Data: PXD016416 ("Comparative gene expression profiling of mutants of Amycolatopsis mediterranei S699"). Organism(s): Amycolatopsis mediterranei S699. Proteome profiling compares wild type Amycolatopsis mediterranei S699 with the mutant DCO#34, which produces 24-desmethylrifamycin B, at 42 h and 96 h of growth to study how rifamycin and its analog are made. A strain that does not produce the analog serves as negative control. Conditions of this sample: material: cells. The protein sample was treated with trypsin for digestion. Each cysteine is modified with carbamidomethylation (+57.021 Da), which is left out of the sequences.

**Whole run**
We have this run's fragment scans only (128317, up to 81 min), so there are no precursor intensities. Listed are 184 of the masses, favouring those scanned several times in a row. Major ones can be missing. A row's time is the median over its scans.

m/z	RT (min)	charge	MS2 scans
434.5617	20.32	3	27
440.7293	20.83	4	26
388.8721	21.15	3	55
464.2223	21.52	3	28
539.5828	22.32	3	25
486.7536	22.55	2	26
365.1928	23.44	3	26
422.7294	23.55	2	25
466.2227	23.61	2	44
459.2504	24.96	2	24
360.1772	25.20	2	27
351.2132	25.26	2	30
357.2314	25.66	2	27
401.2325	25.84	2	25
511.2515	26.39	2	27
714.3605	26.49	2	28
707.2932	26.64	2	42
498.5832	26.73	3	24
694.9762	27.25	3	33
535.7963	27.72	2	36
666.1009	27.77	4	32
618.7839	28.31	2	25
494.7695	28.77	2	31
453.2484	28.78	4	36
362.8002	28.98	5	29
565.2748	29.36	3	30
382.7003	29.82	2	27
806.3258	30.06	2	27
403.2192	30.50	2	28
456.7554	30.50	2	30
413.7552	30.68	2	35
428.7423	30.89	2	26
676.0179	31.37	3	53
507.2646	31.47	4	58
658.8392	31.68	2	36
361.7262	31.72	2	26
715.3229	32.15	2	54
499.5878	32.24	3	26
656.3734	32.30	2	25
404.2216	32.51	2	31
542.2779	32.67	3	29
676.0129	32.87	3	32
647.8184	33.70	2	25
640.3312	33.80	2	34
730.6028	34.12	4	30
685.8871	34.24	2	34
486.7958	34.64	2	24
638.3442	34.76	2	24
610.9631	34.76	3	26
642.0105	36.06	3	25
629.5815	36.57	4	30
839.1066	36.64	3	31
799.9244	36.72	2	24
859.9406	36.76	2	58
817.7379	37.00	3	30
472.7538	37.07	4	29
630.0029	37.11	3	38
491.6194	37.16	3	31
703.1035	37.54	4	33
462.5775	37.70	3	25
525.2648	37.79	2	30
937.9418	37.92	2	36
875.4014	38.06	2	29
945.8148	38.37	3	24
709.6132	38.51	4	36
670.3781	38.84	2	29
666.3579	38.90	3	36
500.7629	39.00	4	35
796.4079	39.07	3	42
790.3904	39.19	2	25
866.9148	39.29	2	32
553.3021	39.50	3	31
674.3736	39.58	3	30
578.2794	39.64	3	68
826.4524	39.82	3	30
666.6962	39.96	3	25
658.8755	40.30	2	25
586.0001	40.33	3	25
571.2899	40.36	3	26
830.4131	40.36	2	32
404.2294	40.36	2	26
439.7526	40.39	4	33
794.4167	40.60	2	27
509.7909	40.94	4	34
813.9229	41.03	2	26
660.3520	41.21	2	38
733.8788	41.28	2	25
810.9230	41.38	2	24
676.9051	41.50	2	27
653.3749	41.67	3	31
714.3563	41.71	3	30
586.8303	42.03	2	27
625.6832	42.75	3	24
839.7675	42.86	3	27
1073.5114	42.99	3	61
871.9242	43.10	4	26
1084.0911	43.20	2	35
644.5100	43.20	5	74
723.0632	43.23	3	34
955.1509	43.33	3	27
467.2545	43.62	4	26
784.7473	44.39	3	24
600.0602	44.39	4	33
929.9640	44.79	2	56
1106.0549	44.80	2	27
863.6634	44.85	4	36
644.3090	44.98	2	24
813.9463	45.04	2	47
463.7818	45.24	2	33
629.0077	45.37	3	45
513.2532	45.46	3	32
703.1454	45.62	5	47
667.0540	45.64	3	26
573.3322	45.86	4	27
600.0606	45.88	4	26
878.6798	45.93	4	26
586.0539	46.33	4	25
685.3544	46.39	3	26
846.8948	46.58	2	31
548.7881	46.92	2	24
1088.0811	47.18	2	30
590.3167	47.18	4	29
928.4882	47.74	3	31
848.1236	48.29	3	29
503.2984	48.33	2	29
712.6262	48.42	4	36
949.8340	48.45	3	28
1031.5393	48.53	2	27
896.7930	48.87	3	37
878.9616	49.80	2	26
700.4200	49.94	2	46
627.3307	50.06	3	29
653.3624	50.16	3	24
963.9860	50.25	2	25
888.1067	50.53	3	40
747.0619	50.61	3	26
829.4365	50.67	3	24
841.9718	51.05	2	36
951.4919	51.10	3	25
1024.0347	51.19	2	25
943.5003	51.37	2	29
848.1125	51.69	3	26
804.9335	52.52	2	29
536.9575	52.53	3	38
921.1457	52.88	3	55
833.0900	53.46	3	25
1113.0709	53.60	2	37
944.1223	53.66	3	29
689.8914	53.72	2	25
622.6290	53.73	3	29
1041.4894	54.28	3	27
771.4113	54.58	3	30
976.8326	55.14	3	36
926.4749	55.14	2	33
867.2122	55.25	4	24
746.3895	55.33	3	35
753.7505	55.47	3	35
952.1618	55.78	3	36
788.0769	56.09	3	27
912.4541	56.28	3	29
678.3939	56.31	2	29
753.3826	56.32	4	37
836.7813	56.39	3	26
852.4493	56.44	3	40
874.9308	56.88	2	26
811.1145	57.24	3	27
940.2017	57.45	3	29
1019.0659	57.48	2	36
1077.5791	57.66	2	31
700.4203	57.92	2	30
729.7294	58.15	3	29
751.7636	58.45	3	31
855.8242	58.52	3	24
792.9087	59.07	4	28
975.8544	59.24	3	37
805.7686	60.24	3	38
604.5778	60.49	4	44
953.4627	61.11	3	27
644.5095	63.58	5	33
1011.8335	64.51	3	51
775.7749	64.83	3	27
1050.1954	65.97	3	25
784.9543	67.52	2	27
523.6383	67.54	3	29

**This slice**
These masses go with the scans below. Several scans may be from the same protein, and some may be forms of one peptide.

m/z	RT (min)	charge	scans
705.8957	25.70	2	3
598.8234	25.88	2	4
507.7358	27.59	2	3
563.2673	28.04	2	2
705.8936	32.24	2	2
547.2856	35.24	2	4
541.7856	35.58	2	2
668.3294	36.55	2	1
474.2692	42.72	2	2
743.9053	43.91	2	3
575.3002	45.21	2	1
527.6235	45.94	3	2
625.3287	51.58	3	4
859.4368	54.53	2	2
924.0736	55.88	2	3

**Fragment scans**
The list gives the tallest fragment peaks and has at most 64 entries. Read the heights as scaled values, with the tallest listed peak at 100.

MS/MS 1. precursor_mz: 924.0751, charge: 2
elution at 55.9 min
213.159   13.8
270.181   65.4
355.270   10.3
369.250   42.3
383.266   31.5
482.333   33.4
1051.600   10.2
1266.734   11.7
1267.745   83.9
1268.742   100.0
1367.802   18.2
Potential peptides:
* LVGLVVPAAEINQILVAK, probable, 90%
Source protein: Beta-lactamase-like protein (RAM_03795, A0A9R0U662)
Fragment annotation: 1266.734: y12 | 213.159: b2 | 270.181: b3 | 383.266: b4 | 482.333: b5 | 355.270: a4 | 369.250: internal VGLV

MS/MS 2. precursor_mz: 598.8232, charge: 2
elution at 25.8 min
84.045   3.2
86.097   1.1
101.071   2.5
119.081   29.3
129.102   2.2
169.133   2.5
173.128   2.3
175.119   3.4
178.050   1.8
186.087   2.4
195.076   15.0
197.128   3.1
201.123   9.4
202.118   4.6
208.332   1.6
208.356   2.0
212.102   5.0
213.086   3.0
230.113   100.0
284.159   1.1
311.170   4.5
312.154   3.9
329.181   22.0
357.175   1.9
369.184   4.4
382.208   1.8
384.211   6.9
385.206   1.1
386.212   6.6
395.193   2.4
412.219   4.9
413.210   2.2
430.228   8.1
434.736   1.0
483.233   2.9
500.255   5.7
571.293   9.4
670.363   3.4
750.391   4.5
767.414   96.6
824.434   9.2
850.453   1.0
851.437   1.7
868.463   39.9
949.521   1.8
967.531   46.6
Potential peptides:
* TQVTPVANPNR, confident, 99%
Source protein: Beta-lactamase-like protein (RAM_03795, A0A9R0U662)
Fragment annotation: 175.119: y1 | 386.212: y3 | 500.255: y4 | 571.293: y5 | 670.363: y6 | 767.414: y7 | 384.211: y7++ | 868.463: y8 | 434.736: y8++ | 967.531: y9 | 230.113: b2 | 329.181: b3 | 430.228: b4 | 369.184: y3-NH3 | 483.233: y4-NH3 | 750.391: y7-NH3 | 850.453: y8-H2O | 851.437: y8-NH3 | 949.521: y9-H2O | 212.102: b2-H2O | 213.086: b2-NH3 | 311.170: b3-H2O | 312.154: b3-NH3 | 412.219: b4-H2O | 202.118: a2 | 169.133: internal PV-CO | 173.128: internal VT-CO | 186.087: internal AN | 197.128: internal PV | 201.123: internal VT | 382.208: internal PVAN | 84.045: Q-NH3 immonium | 101.071: Q immonium

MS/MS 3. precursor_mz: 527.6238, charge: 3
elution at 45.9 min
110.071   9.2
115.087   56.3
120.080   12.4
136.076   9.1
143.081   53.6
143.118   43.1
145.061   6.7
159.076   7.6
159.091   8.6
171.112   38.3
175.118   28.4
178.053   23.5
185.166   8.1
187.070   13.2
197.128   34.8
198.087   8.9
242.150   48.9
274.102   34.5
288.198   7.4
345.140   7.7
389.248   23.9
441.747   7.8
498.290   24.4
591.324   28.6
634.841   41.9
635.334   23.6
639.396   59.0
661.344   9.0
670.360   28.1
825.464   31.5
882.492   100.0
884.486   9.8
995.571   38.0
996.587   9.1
Potential peptides:
* AAVASGELGWLHTLR, confident, 99%
Source protein: Myo-inositol 2-dehydrogenase (RAM_09590, A0A9R0U7A2)
Fragment annotation: 175.118: y1 | 288.198: y2 | 389.248: y3 | 639.396: y5 | 825.464: y6 | 882.492: y7 | 441.747: y7++ | 995.571: y8 | 498.290: y8++ | 591.324: y10++ | 634.841: y11++ | 670.360: y12++ | 143.081: b2 | 242.150: b3 | 661.344: y12-H2O++ | 115.087: a2 | 143.118: internal AV-CO | 145.061: internal SG | 159.076: internal AS | 171.112: internal AV | 187.070: internal GE | 274.102: internal SGE | 345.140: internal ASGE | 110.071: H immonium | 159.091: W immonium

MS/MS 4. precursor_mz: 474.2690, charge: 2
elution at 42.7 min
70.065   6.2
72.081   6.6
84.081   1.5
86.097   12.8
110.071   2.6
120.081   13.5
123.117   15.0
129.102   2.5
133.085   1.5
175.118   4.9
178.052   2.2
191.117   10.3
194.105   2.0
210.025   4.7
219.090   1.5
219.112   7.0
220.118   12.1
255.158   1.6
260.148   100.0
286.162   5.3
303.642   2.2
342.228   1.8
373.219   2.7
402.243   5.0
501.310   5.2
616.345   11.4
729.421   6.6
Potential peptides:
* AFLDVVAGR, confident, 99%
Source protein: Myo-inositol 2-dehydrogenase (RAM_09590, A0A9R0U7A2)
Fragment annotation: 175.118: y1 | 402.243: y4 | 501.310: y5 | 729.421: y7 | 219.112: b2 | 191.117: a2 | 72.081: V immonium | 86.097: L/I immonium | 120.081: F immonium

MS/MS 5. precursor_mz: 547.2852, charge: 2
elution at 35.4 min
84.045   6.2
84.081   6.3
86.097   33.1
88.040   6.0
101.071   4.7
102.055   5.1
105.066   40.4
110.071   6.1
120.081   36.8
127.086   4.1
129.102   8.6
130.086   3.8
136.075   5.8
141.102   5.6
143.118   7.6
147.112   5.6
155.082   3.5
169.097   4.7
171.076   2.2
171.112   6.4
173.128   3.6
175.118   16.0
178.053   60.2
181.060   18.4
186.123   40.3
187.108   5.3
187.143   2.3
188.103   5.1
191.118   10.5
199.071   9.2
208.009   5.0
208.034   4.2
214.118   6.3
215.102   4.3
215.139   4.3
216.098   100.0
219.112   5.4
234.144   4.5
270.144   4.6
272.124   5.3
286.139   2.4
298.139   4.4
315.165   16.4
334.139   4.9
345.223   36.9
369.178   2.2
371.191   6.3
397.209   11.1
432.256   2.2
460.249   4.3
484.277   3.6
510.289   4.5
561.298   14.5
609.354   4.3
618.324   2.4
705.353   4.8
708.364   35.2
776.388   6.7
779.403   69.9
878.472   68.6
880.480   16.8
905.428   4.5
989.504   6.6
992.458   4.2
Potential peptides:
* SQVAFTDGIR, confident, 99%
Source protein: Beta-lactamase-like protein (RAM_03795, A0A9R0U662)
Fragment annotation: 175.118: y1 | 345.223: y3 | 460.249: y4 | 561.298: y5 | 708.364: y6 | 779.403: y7 | 878.472: y8 | 216.098: b2 | 315.165: b3 | 989.504: y9-NH3 | 199.071: b2-NH3 | 298.139: b3-NH3 | 369.178: b4-NH3 | 188.103: a2 | 143.118: internal VA-CO | 171.112: internal VA | 286.139: internal DGI | 84.045: Q-NH3 immonium | 86.097: L/I immonium | 88.040: D immonium | 101.071: Q immonium | 120.081: F immonium
Likely co-fragmented peptide: FADVLTSEASADEKR [z=3] - 219.112: b2 | 334.139: b3 | 432.256: y3 | 705.353: y6 | 776.388: y7 | 905.428: y8 | 992.458: y9

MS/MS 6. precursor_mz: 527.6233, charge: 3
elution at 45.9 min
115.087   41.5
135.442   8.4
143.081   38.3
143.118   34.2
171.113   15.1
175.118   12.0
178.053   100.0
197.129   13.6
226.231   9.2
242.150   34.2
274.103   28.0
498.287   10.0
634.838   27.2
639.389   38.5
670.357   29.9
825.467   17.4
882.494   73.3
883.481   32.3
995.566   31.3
The same precursor as scan 3 and at about the same time. Recurring here: scan 3's y1, y5, y6, y7, y8, y8++, y11++ and y12++.
Potential peptides:
* AAVASGELGWLHTLR, confident, 99%
Source protein: Myo-inositol 2-dehydrogenase (RAM_09590, A0A9R0U7A2)
Fragment annotation: 175.118: y1 | 639.389: y5 | 825.467: y6 | 882.494: y7 | 995.566: y8 | 498.287: y8++ | 634.838: y11++ | 670.357: y12++ | 143.081: b2 | 242.150: b3 | 115.087: a2 | 143.118: internal AV-CO | 171.113: internal AV | 274.103: internal SGE

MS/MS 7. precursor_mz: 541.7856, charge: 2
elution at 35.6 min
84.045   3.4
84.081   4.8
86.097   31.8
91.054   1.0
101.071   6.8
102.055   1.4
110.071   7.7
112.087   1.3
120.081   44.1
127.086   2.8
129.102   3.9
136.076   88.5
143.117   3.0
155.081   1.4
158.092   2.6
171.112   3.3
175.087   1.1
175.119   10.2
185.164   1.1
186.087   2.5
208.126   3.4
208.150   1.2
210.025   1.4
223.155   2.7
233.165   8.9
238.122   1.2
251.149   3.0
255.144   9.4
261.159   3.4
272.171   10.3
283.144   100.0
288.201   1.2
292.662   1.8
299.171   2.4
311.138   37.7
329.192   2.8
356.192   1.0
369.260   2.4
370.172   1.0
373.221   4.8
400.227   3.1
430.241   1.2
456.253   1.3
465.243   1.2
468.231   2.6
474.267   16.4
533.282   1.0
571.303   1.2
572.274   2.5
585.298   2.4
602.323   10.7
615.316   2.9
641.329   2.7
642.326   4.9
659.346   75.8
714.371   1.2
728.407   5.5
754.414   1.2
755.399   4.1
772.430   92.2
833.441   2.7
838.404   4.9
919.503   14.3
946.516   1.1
Potential peptides:
* YFLGQTTPR, confident, 99%
Source protein: Beta-lactamase-like protein (RAM_03795, A0A9R0U662)
Fragment annotation: 175.119: y1 | 272.171: y2 | 373.221: y3 | 474.267: y4 | 602.323: y5 | 659.346: y6 | 772.430: y7 | 919.503: y8 | 311.138: b2 | 158.092: y1-NH3 | 255.144: y2-NH3 | 356.192: y3-NH3 | 456.253: y4-H2O | 585.298: y5-NH3 | 292.662: y5-H2O++ | 642.326: y6-NH3 | 754.414: y7-H2O | 755.399: y7-NH3 | 283.144: a2 | 143.117: internal LG-CO | 171.112: internal LG | 186.087: internal GQ | 233.165: internal FL-CO | 261.159: internal FL | 299.171: internal LGQ | 84.045: Q-NH3 immonium | 86.097: L/I immonium | 101.071: Q immonium | 112.087: R-NH3 immonium | 120.081: F immonium | 136.076: Y immonium

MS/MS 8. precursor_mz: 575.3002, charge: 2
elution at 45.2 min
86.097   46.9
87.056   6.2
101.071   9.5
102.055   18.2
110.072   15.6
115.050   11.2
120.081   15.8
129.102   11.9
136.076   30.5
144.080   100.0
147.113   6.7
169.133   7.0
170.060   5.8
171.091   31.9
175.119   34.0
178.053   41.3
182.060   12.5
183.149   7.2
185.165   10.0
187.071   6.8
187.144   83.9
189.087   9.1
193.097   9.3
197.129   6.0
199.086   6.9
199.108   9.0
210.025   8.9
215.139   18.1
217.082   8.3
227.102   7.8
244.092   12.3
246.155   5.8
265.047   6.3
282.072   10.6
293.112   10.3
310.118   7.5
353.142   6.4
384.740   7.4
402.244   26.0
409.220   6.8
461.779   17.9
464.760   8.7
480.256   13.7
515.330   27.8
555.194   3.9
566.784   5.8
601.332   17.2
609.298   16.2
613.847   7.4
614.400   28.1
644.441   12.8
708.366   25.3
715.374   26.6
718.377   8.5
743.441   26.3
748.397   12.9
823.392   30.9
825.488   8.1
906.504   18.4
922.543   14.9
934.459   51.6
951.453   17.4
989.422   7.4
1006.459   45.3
Potential peptides:
* GGEYEVLGVAR, confident, 99%
Source protein: DUF1653 domain-containing protein (RAM_39830, A0A9R0P501)
Fragment annotation: 175.119: y1 | 246.155: y2 | 402.244: y4 | 515.330: y5 | 614.400: y6 | 743.441: y7 | 906.504: y8 | 115.050: b2 | 244.092: b3 | 87.056: a2 | 566.784: p-NH3++ | 86.097: L/I immonium | 102.055: E immonium | 136.076: Y immonium

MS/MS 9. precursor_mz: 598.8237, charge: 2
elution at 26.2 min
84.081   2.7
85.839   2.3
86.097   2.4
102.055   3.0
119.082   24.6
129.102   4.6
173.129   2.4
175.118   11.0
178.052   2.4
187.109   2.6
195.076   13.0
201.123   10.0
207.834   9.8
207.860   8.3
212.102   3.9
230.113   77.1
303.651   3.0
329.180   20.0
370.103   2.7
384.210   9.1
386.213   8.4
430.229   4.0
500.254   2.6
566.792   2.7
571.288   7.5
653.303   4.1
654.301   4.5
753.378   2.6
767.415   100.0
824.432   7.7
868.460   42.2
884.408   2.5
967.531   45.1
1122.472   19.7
Same precursor as scan 2 and at about the same time. Shared peaks include that scan's y1, y3, y4, y5, y7, y7++, y8 and y9.
Potential peptides:
* TQVTPVANPNR, confident, 99%
Source protein: Beta-lactamase-like protein (RAM_03795, A0A9R0U662)
Fragment annotation: 175.118: y1 | 386.213: y3 | 500.254: y4 | 571.288: y5 | 767.415: y7 | 384.210: y7++ | 868.460: y8 | 967.531: y9 | 230.113: b2 | 329.180: b3 | 430.229: b4 | 212.102: b2-H2O | 173.129: internal VT-CO | 201.123: internal VT

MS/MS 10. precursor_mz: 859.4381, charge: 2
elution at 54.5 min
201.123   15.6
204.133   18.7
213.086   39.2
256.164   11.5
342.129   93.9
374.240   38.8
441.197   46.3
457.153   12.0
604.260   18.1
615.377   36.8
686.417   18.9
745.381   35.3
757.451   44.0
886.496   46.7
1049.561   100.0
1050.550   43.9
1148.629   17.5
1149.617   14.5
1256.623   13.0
Potential peptides:
* LDPDEVYEAALQGLGK, confident, 99%
Source protein: Oxppcycle protein (RAM_14255, A0A9R0U838)
Fragment annotation: 204.133: y2 | 374.240: y4 | 615.377: y6 | 686.417: y7 | 757.451: y8 | 886.496: y9 | 1049.561: y10 | 1148.629: y11 | 745.381: y14++ | 441.197: b4 | 201.123: a2 | 213.086: internal DP | 256.164: internal AAL | 342.129: internal PDE | 457.153: internal DPDE | 604.260: internal PDEVY

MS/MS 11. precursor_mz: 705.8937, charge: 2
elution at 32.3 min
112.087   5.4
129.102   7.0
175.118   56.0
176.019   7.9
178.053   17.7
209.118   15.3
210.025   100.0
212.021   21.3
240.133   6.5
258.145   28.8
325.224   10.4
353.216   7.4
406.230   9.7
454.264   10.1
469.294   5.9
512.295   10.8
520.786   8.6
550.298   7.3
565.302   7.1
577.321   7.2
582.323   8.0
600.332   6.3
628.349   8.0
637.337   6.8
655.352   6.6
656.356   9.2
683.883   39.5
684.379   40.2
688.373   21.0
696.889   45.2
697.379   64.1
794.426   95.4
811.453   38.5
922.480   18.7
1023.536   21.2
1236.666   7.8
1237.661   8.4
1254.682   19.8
Potential peptides:
* VGTLTQPGQPTRR, confident, 99%
Source protein: Oxppcycle protein (RAM_14255, A0A9R0U838)
Fragment annotation: 175.118: y1 | 811.453: y7 | 406.230: y7++ | 520.786: y9++ | 577.321: y10++ | 1254.682: y11 | 656.356: y12++ | 258.145: b3 | 600.332: b6 | 697.379: b7 | 1236.666: b12 | 512.295: y4-NH3 | 794.426: y7-NH3 | 922.480: y8-NH3 | 1023.536: y9-NH3 | 1237.661: y11-NH3 | 240.133: b3-H2O | 353.216: b4-H2O | 454.264: b5-H2O | 582.323: b6-H2O | 129.102: a2 | 696.889: p-H2O++ | 637.337: internal PGQPTR | 112.087: R-NH3 immonium

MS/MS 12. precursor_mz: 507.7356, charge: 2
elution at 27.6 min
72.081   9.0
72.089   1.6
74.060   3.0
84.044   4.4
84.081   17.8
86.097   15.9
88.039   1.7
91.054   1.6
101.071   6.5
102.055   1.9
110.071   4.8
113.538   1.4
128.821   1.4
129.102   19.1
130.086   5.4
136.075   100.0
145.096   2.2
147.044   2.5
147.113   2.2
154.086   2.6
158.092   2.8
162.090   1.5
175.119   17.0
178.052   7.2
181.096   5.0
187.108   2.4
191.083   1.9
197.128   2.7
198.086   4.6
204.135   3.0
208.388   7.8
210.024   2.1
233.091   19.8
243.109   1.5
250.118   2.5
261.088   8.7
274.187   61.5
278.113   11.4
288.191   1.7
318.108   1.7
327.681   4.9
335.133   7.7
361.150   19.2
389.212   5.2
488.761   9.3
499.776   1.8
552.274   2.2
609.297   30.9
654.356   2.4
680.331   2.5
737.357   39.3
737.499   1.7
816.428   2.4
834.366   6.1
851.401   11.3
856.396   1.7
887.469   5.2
Potential peptides:
* YNGAGYDVR, confident, 99%
Source protein: Myo-inositol 2-dehydrogenase (RAM_09590, A0A9R0U7A2)
Fragment annotation: 175.119: y1 | 274.187: y2 | 389.212: y3 | 552.274: y4 | 609.297: y5 | 680.331: y6 | 737.357: y7 | 851.401: y8 | 278.113: b2 | 335.133: b3 | 158.092: y1-NH3 | 834.366: y8-NH3 | 261.088: b2-NH3 | 318.108: b3-NH3 | 250.118: a2 | 243.109: internal NGA | 72.081: V immonium | 88.039: D immonium | 136.075: Y immonium

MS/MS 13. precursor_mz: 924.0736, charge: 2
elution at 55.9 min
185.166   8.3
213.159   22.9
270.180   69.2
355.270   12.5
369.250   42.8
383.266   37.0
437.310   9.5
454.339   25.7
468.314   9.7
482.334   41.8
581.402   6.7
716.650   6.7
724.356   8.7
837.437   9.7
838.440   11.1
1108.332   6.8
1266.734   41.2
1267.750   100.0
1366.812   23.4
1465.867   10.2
The same precursor as scan 1 and at about the same time. Recurring here: that scan's b2, b3, b4, b5 and y12.
Potential peptides:
* LVGLVVPAAEINQILVAK, probable, 90%
Source protein: Beta-lactamase-like protein (RAM_03795, A0A9R0U662)
Fragment annotation: 1266.734: y12 | 213.159: b2 | 270.180: b3 | 383.266: b4 | 482.334: b5 | 581.402: b6 | 185.166: a2 | 355.270: a4 | 454.339: a5 | 369.250: internal VGLV

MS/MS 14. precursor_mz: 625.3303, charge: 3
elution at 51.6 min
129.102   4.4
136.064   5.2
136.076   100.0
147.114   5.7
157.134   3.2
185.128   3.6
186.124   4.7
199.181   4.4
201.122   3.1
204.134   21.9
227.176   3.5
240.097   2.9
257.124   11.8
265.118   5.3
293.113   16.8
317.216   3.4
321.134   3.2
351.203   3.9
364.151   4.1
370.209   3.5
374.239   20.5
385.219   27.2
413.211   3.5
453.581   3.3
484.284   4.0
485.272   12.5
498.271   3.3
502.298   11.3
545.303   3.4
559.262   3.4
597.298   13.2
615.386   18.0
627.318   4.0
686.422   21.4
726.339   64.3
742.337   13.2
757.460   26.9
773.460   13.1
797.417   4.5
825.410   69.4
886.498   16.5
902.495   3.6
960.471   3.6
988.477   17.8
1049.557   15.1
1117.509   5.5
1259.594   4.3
Against scan 10, this peptide measures about 156.11 Da heavier. Recurring here: scan 10's y2, y4, y6, y7, y8, y9 and y10. Moved by the same mass: that scan's b4 to 597.298 (b5 here).
Potential peptides:
* RLDPDEVYEAALQGLGK, probable, 90%
Source protein: Oxppcycle protein (RAM_14255, A0A9R0U838)
Fragment annotation: 147.114: y1 | 204.134: y2 | 317.216: y3 | 374.239: y4 | 502.298: y5 | 615.386: y6 | 686.422: y7 | 757.460: y8 | 886.498: y9 | 1049.557: y10 | 385.219: b3 | 597.298: b5 | 726.339: b6 | 825.410: b7 | 413.211: b7++ | 988.477: b8 | 1117.509: b9 | 559.262: b9++ | 1259.594: b11 | 129.102: y1-H2O | 186.124: y2-H2O | 485.272: y5-NH3 | 797.417: a7 | 157.134: internal AL-CO | 185.128: internal AL | 265.118: internal YE-CO | 293.113: internal YE | 364.151: internal YEA | 370.209: internal ALQG | 136.076: Y immonium

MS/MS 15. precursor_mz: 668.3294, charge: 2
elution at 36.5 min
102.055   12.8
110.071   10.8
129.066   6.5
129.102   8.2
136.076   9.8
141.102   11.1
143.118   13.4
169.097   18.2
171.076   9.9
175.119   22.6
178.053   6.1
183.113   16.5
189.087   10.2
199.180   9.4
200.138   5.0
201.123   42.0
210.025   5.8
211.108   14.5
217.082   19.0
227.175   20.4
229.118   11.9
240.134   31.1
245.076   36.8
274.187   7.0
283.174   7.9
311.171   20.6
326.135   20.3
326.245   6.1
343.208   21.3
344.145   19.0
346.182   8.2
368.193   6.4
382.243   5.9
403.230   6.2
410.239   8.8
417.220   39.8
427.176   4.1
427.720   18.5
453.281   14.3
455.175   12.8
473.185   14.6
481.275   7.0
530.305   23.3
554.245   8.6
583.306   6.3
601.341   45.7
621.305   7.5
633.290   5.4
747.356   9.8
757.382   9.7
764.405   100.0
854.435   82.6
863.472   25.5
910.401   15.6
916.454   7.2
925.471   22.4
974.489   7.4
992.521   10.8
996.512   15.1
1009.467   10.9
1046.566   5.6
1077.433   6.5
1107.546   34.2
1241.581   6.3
Potential peptides:
* EVDEVYAIGANR, confident, 99%
Source protein: Myo-inositol 2-dehydrogenase (RAM_09590, A0A9R0U7A2)
Fragment annotation: 175.119: y1 | 417.220: y4 | 530.305: y5 | 601.341: y6 | 764.405: y7 | 863.472: y8 | 992.521: y9 | 1107.546: y10 | 229.118: b2 | 344.145: b3 | 473.185: b4 | 211.108: b2-H2O | 326.135: b3-H2O | 455.175: b4-H2O | 554.245: b5-H2O | 102.055: a1 | 201.123: a2 | 129.066: internal GA | 217.082: internal DE-CO | 245.076: internal DE | 136.076: Y immonium

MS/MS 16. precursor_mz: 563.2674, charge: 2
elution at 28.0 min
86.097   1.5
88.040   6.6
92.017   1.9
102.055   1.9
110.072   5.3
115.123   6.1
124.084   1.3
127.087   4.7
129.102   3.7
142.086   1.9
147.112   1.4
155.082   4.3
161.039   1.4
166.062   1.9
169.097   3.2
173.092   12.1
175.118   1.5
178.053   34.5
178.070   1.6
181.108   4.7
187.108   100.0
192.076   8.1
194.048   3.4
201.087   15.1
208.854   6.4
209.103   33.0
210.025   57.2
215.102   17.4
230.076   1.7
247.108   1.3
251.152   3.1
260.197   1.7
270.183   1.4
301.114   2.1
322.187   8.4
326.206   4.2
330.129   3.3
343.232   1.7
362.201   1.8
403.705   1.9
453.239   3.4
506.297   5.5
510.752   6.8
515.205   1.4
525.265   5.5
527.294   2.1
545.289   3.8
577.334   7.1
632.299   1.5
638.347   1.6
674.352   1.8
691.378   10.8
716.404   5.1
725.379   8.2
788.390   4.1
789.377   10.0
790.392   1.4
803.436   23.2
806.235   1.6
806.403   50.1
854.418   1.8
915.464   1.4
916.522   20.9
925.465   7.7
Potential peptides: unknown
Some peaks fit a peptide that may have been co-isolated: AEAESLYQSK [z=2] - 147.112: y1 | 201.087: b2 | 362.201: y3 | 525.265: y4 | 638.347: y5 | 725.379: y6 | 925.465: y8

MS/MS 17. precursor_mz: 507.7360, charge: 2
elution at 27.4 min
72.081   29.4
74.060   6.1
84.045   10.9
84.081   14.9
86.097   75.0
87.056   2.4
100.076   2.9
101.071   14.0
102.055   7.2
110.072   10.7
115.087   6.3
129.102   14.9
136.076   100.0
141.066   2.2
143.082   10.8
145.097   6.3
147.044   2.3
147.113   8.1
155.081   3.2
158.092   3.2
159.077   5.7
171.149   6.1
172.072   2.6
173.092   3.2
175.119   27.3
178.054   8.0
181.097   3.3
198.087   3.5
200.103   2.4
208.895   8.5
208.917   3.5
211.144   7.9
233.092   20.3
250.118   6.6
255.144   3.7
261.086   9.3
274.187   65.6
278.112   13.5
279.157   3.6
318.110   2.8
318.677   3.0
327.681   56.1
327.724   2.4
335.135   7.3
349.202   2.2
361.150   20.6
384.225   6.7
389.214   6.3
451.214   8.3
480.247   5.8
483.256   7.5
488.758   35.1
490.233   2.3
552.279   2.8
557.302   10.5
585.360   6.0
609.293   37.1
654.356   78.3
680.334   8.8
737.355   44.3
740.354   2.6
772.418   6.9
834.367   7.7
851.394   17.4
The same precursor as scan 12 and at about the same time. Shared peaks include scan 12's y1, y2, y3, y4, y5, y6, y7 and y8.
Potential peptides:
* YNGAGYDVR, confident, 99%
Source protein: Myo-inositol 2-dehydrogenase (RAM_09590, A0A9R0U7A2)
Fragment annotation: 175.119: y1 | 274.187: y2 | 389.214: y3 | 552.279: y4 | 609.293: y5 | 680.334: y6 | 737.355: y7 | 851.394: y8 | 278.112: b2 | 335.135: b3 | 158.092: y1-NH3 | 834.367: y8-NH3 | 261.086: b2-NH3 | 318.110: b3-NH3 | 250.118: a2 | 172.072: internal NG | 72.081: V immonium | 87.056: N immonium | 136.076: Y immonium

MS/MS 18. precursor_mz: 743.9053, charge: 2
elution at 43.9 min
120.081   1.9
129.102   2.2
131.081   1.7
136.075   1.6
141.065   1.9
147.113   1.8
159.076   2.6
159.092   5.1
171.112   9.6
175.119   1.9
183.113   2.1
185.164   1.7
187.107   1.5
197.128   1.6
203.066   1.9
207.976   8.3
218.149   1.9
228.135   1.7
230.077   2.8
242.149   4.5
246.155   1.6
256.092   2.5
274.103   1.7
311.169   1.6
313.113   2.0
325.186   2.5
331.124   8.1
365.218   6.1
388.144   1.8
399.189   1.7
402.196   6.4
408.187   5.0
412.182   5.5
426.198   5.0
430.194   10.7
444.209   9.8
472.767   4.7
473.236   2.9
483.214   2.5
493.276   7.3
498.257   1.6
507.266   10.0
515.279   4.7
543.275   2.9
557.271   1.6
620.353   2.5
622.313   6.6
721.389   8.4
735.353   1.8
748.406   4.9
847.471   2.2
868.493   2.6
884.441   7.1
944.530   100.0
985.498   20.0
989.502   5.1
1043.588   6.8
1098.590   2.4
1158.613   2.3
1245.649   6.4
Potential peptides:
* IGASDVPVQIGFQR, confident, 99%
Source protein: Myo-inositol 2-dehydrogenase (RAM_09590, A0A9R0U7A2)
Fragment annotation: 175.119: y1 | 507.266: y4 | 620.353: y5 | 748.406: y6 | 847.471: y7 | 944.530: y8 | 472.767: y8++ | 1043.588: y9 | 1158.613: y10 | 1245.649: y11 | 171.112: b2 | 242.149: b3 | 444.209: b5 | 543.275: b6 | 311.169: b4-H2O | 426.198: b5-H2O | 622.313: b7-H2O | 721.389: b8-H2O | 515.279: a6 | 197.128: internal VP | 203.066: internal SD | 228.135: internal VQ | 325.186: internal PVQ | 399.189: internal SDVP | 120.081: F immonium
Likely co-fragmented peptide: ASDGGITYVEGAFAK [z=2] - 147.113: y1 | 159.076: b2 | 218.149: y2 | 274.103: b3 | 331.124: b4 | 365.218: y3 | 388.144: b5 | 493.276: y5 | 985.498: y9

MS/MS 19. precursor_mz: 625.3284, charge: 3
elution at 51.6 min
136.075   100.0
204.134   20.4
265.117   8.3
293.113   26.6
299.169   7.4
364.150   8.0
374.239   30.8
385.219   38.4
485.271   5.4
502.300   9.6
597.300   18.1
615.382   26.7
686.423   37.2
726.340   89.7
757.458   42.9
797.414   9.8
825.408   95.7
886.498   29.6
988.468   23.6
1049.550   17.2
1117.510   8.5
Same precursor as scan 14 and at about the same time. Recurring here: scan 14's y2, y4, y5, y6, y7, y8, y9 and y10.
Potential peptides:
* RLDPDEVYEAALQGLGK, confident, 99%
Source protein: Oxppcycle protein (RAM_14255, A0A9R0U838)
Fragment annotation: 204.134: y2 | 374.239: y4 | 502.300: y5 | 615.382: y6 | 686.423: y7 | 757.458: y8 | 886.498: y9 | 1049.550: y10 | 385.219: b3 | 597.300: b5 | 726.340: b6 | 825.408: b7 | 988.468: b8 | 1117.510: b9 | 485.271: y5-NH3 | 797.414: a7 | 265.117: internal YE-CO | 293.113: internal YE | 299.169: internal LQG | 364.150: internal YEA | 136.075: Y immonium

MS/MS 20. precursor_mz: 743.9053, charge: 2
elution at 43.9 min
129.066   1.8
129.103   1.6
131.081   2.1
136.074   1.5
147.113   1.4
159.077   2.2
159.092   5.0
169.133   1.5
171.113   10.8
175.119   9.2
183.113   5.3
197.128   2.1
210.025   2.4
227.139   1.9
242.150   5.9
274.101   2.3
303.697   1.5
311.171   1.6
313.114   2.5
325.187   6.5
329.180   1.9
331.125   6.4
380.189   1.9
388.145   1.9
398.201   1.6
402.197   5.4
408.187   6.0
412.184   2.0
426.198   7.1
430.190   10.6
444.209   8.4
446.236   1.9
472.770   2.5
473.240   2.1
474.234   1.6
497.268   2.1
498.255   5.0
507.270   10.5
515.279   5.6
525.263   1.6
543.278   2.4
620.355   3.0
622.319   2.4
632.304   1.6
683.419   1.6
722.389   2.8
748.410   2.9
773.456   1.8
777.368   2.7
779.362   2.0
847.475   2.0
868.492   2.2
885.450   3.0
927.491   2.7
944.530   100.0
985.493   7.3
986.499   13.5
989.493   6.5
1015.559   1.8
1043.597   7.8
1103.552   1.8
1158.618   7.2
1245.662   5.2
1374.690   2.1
Same precursor as scan 18 and at about the same time. The peaks in common include that scan's y5, y6, y7, y8, y8++, y9, y10 and y11.
Potential peptides:
* IGASDVPVQIGFQR, confident, 99%
Source protein: Myo-inositol 2-dehydrogenase (RAM_09590, A0A9R0U7A2)
Fragment annotation: 175.119: y1 | 507.270: y4 | 620.355: y5 | 748.410: y6 | 847.475: y7 | 944.530: y8 | 472.770: y8++ | 1043.597: y9 | 1158.618: y10 | 1245.662: y11 | 171.113: b2 | 242.150: b3 | 329.180: b4 | 444.209: b5 | 543.278: b6 | 927.491: y8-NH3 | 311.171: b4-H2O | 426.198: b5-H2O | 525.263: b6-H2O | 622.319: b7-H2O | 515.279: a6 | 129.066: internal GA | 169.133: internal VP-CO | 197.128: internal VP | 325.187: internal PVQ | 446.236: internal QIGF
Likely co-fragmented peptide: ASDGGITYVEGAFAK [z=2] - 147.113: y1 | 159.077: b2 | 274.101: b3 | 331.125: b4 | 388.145: b5 | 985.493: y9

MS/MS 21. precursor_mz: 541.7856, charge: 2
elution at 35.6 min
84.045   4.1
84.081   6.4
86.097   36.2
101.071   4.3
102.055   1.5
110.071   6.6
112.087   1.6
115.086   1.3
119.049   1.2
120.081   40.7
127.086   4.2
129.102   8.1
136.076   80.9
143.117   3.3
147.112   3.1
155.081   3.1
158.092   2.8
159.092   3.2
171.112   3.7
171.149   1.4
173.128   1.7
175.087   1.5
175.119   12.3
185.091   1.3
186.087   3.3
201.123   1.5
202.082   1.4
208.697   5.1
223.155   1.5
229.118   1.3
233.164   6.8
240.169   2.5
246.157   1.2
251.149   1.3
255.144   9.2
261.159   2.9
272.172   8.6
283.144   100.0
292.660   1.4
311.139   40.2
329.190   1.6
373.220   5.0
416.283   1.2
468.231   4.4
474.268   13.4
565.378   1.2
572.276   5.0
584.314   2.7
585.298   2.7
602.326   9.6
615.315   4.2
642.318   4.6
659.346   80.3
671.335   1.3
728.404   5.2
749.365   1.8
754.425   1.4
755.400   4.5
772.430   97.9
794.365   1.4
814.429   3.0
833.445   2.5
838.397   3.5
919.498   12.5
Same precursor as scan 7 and at about the same time. The peaks in common include scan 7's y1, y2, y3, y4, y5, y6, y7 and y8.
Potential peptides:
* YFLGQTTPR, confident, 99%
Source protein: Beta-lactamase-like protein (RAM_03795, A0A9R0U662)
Fragment annotation: 175.119: y1 | 272.172: y2 | 373.220: y3 | 474.268: y4 | 602.326: y5 | 659.346: y6 | 772.430: y7 | 919.498: y8 | 311.139: b2 | 158.092: y1-NH3 | 255.144: y2-NH3 | 584.314: y5-H2O | 585.298: y5-NH3 | 292.660: y5-H2O++ | 642.318: y6-NH3 | 754.425: y7-H2O | 755.400: y7-NH3 | 794.365: b7-NH3 | 283.144: a2 | 143.117: internal LG-CO | 171.112: internal LG | 186.087: internal GQ | 233.164: internal FL-CO | 261.159: internal FL | 84.045: Q-NH3 immonium | 86.097: L/I immonium | 101.071: Q immonium | 112.087: R-NH3 immonium | 120.081: F immonium | 136.076: Y immonium

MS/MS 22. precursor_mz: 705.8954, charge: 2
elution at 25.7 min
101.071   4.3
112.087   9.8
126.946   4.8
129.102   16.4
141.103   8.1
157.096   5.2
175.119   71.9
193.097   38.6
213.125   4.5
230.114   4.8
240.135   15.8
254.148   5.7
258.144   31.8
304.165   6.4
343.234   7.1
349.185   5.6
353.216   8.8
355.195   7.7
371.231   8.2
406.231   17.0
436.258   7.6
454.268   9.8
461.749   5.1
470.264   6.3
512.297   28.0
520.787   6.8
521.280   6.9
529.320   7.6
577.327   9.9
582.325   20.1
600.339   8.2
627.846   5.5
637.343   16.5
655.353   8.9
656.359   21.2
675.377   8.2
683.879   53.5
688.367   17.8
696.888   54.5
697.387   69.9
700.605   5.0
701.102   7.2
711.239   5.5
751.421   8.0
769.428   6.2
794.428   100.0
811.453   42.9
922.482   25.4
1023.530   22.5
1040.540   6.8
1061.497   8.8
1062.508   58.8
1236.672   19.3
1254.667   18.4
Same precursor as scan 11, but 7 min earlier. Shared peaks include that scan's b12, y1, y7, y7++, y9++, y10++, y11 and y12++.
Potential peptides:
* VGTLTQPGQPTRR, confident, 99%
Source protein: Oxppcycle protein (RAM_14255, A0A9R0U838)
Fragment annotation: 175.119: y1 | 529.320: y4 | 811.453: y7 | 406.231: y7++ | 470.264: y8++ | 1040.540: y9 | 520.787: y9++ | 577.327: y10++ | 1254.667: y11 | 627.846: y11++ | 656.359: y12++ | 157.096: b2 | 258.144: b3 | 371.231: b4 | 600.339: b6 | 697.387: b7 | 1236.672: b12 | 512.297: y4-NH3 | 349.185: y6-NH3++ | 794.428: y7-NH3 | 922.482: y8-NH3 | 461.749: y8-NH3++ | 1023.530: y9-NH3 | 240.135: b3-H2O | 353.216: b4-H2O | 454.268: b5-H2O | 582.325: b6-H2O | 129.102: a2 | 343.234: a4 | 696.888: p-H2O++ | 230.114: internal TQ | 637.343: internal PGQPTR | 101.071: Q immonium | 112.087: R-NH3 immonium

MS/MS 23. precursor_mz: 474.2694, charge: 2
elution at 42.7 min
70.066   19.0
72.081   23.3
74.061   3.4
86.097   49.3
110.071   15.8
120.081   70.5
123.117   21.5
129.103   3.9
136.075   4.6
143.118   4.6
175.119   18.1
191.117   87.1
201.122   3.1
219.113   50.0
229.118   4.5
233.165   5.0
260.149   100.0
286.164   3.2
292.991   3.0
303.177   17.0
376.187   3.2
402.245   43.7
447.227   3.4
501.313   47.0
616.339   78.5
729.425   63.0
The same precursor as scan 4 and at about the same time. Recurring here: that scan's b2, y1, y4, y5 and y7.
Potential peptides:
* AFLDVVAGR, confident, 99%
Source protein: Myo-inositol 2-dehydrogenase (RAM_09590, A0A9R0U7A2)
Fragment annotation: 175.119: y1 | 303.177: y3 | 402.245: y4 | 501.313: y5 | 616.339: y6 | 729.425: y7 | 219.113: b2 | 447.227: b4 | 191.117: a2 | 201.122: internal LD-CO | 229.118: internal LD | 376.187: internal FLD | 72.081: V immonium | 86.097: L/I immonium | 120.081: F immonium

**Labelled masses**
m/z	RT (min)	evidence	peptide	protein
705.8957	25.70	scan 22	VGTLTQPGQPTRR	Oxppcycle protein (A0A9R0U838)
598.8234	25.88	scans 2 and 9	TQVTPVANPNR	Beta-lactamase-like protein (A0A9R0U662)
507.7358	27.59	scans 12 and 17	YNGAGYDVR	Myo-inositol 2-dehydrogenase (A0A9R0U7A2)
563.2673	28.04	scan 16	unknown	-
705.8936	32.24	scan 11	VGTLTQPGQPTRR	Oxppcycle protein (A0A9R0U838)
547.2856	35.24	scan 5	SQVAFTDGIR	Beta-lactamase-like protein (A0A9R0U662)
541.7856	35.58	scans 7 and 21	YFLGQTTPR	Beta-lactamase-like protein (A0A9R0U662)
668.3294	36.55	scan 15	EVDEVYAIGANR	Myo-inositol 2-dehydrogenase (A0A9R0U7A2)
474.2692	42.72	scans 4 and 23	AFLDVVAGR	Myo-inositol 2-dehydrogenase (A0A9R0U7A2)
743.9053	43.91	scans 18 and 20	IGASDVPVQIGFQR	Myo-inositol 2-dehydrogenase (A0A9R0U7A2)
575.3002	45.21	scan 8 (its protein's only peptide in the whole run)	GGEYEVLGVAR	DUF1653 domain-containing protein (A0A9R0P501) (rests on one peptide)
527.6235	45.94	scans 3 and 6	AAVASGELGWLHTLR	Myo-inositol 2-dehydrogenase (A0A9R0U7A2)
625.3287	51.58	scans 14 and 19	RLDPDEVYEAALQGLGK	Oxppcycle protein (A0A9R0U838)
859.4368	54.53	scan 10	LDPDEVYEAALQGLGK	Oxppcycle protein (A0A9R0U838)
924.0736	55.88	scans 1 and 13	LVGLVVPAAEINQILVAK	Beta-lactamase-like protein (A0A9R0U662)

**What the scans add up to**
- Scans 1, 2, 5, 7, 9, 13 and 21: 4 peptides of Beta-lactamase-like protein (RAM_03795, A0A9R0U662). These scans cover residues 146-163, 168-187 and 216-225 of its 320 residues.
- Scans 3, 4, 6, 12, 15, 17, 18, 20 and 23: 5 peptides of Myo-inositol 2-dehydrogenase (RAM_09590, A0A9R0U7A2). These scans cover residues 102-115, 126-140, 179-190, 223-231 and 283-291 of its 328 residues.
- Scans 10, 11, 14, 19 and 22: 3 peptides of Oxppcycle protein (RAM_14255, A0A9R0U838). These scans cover residues 260-272 and 290-306 of its 360 residues.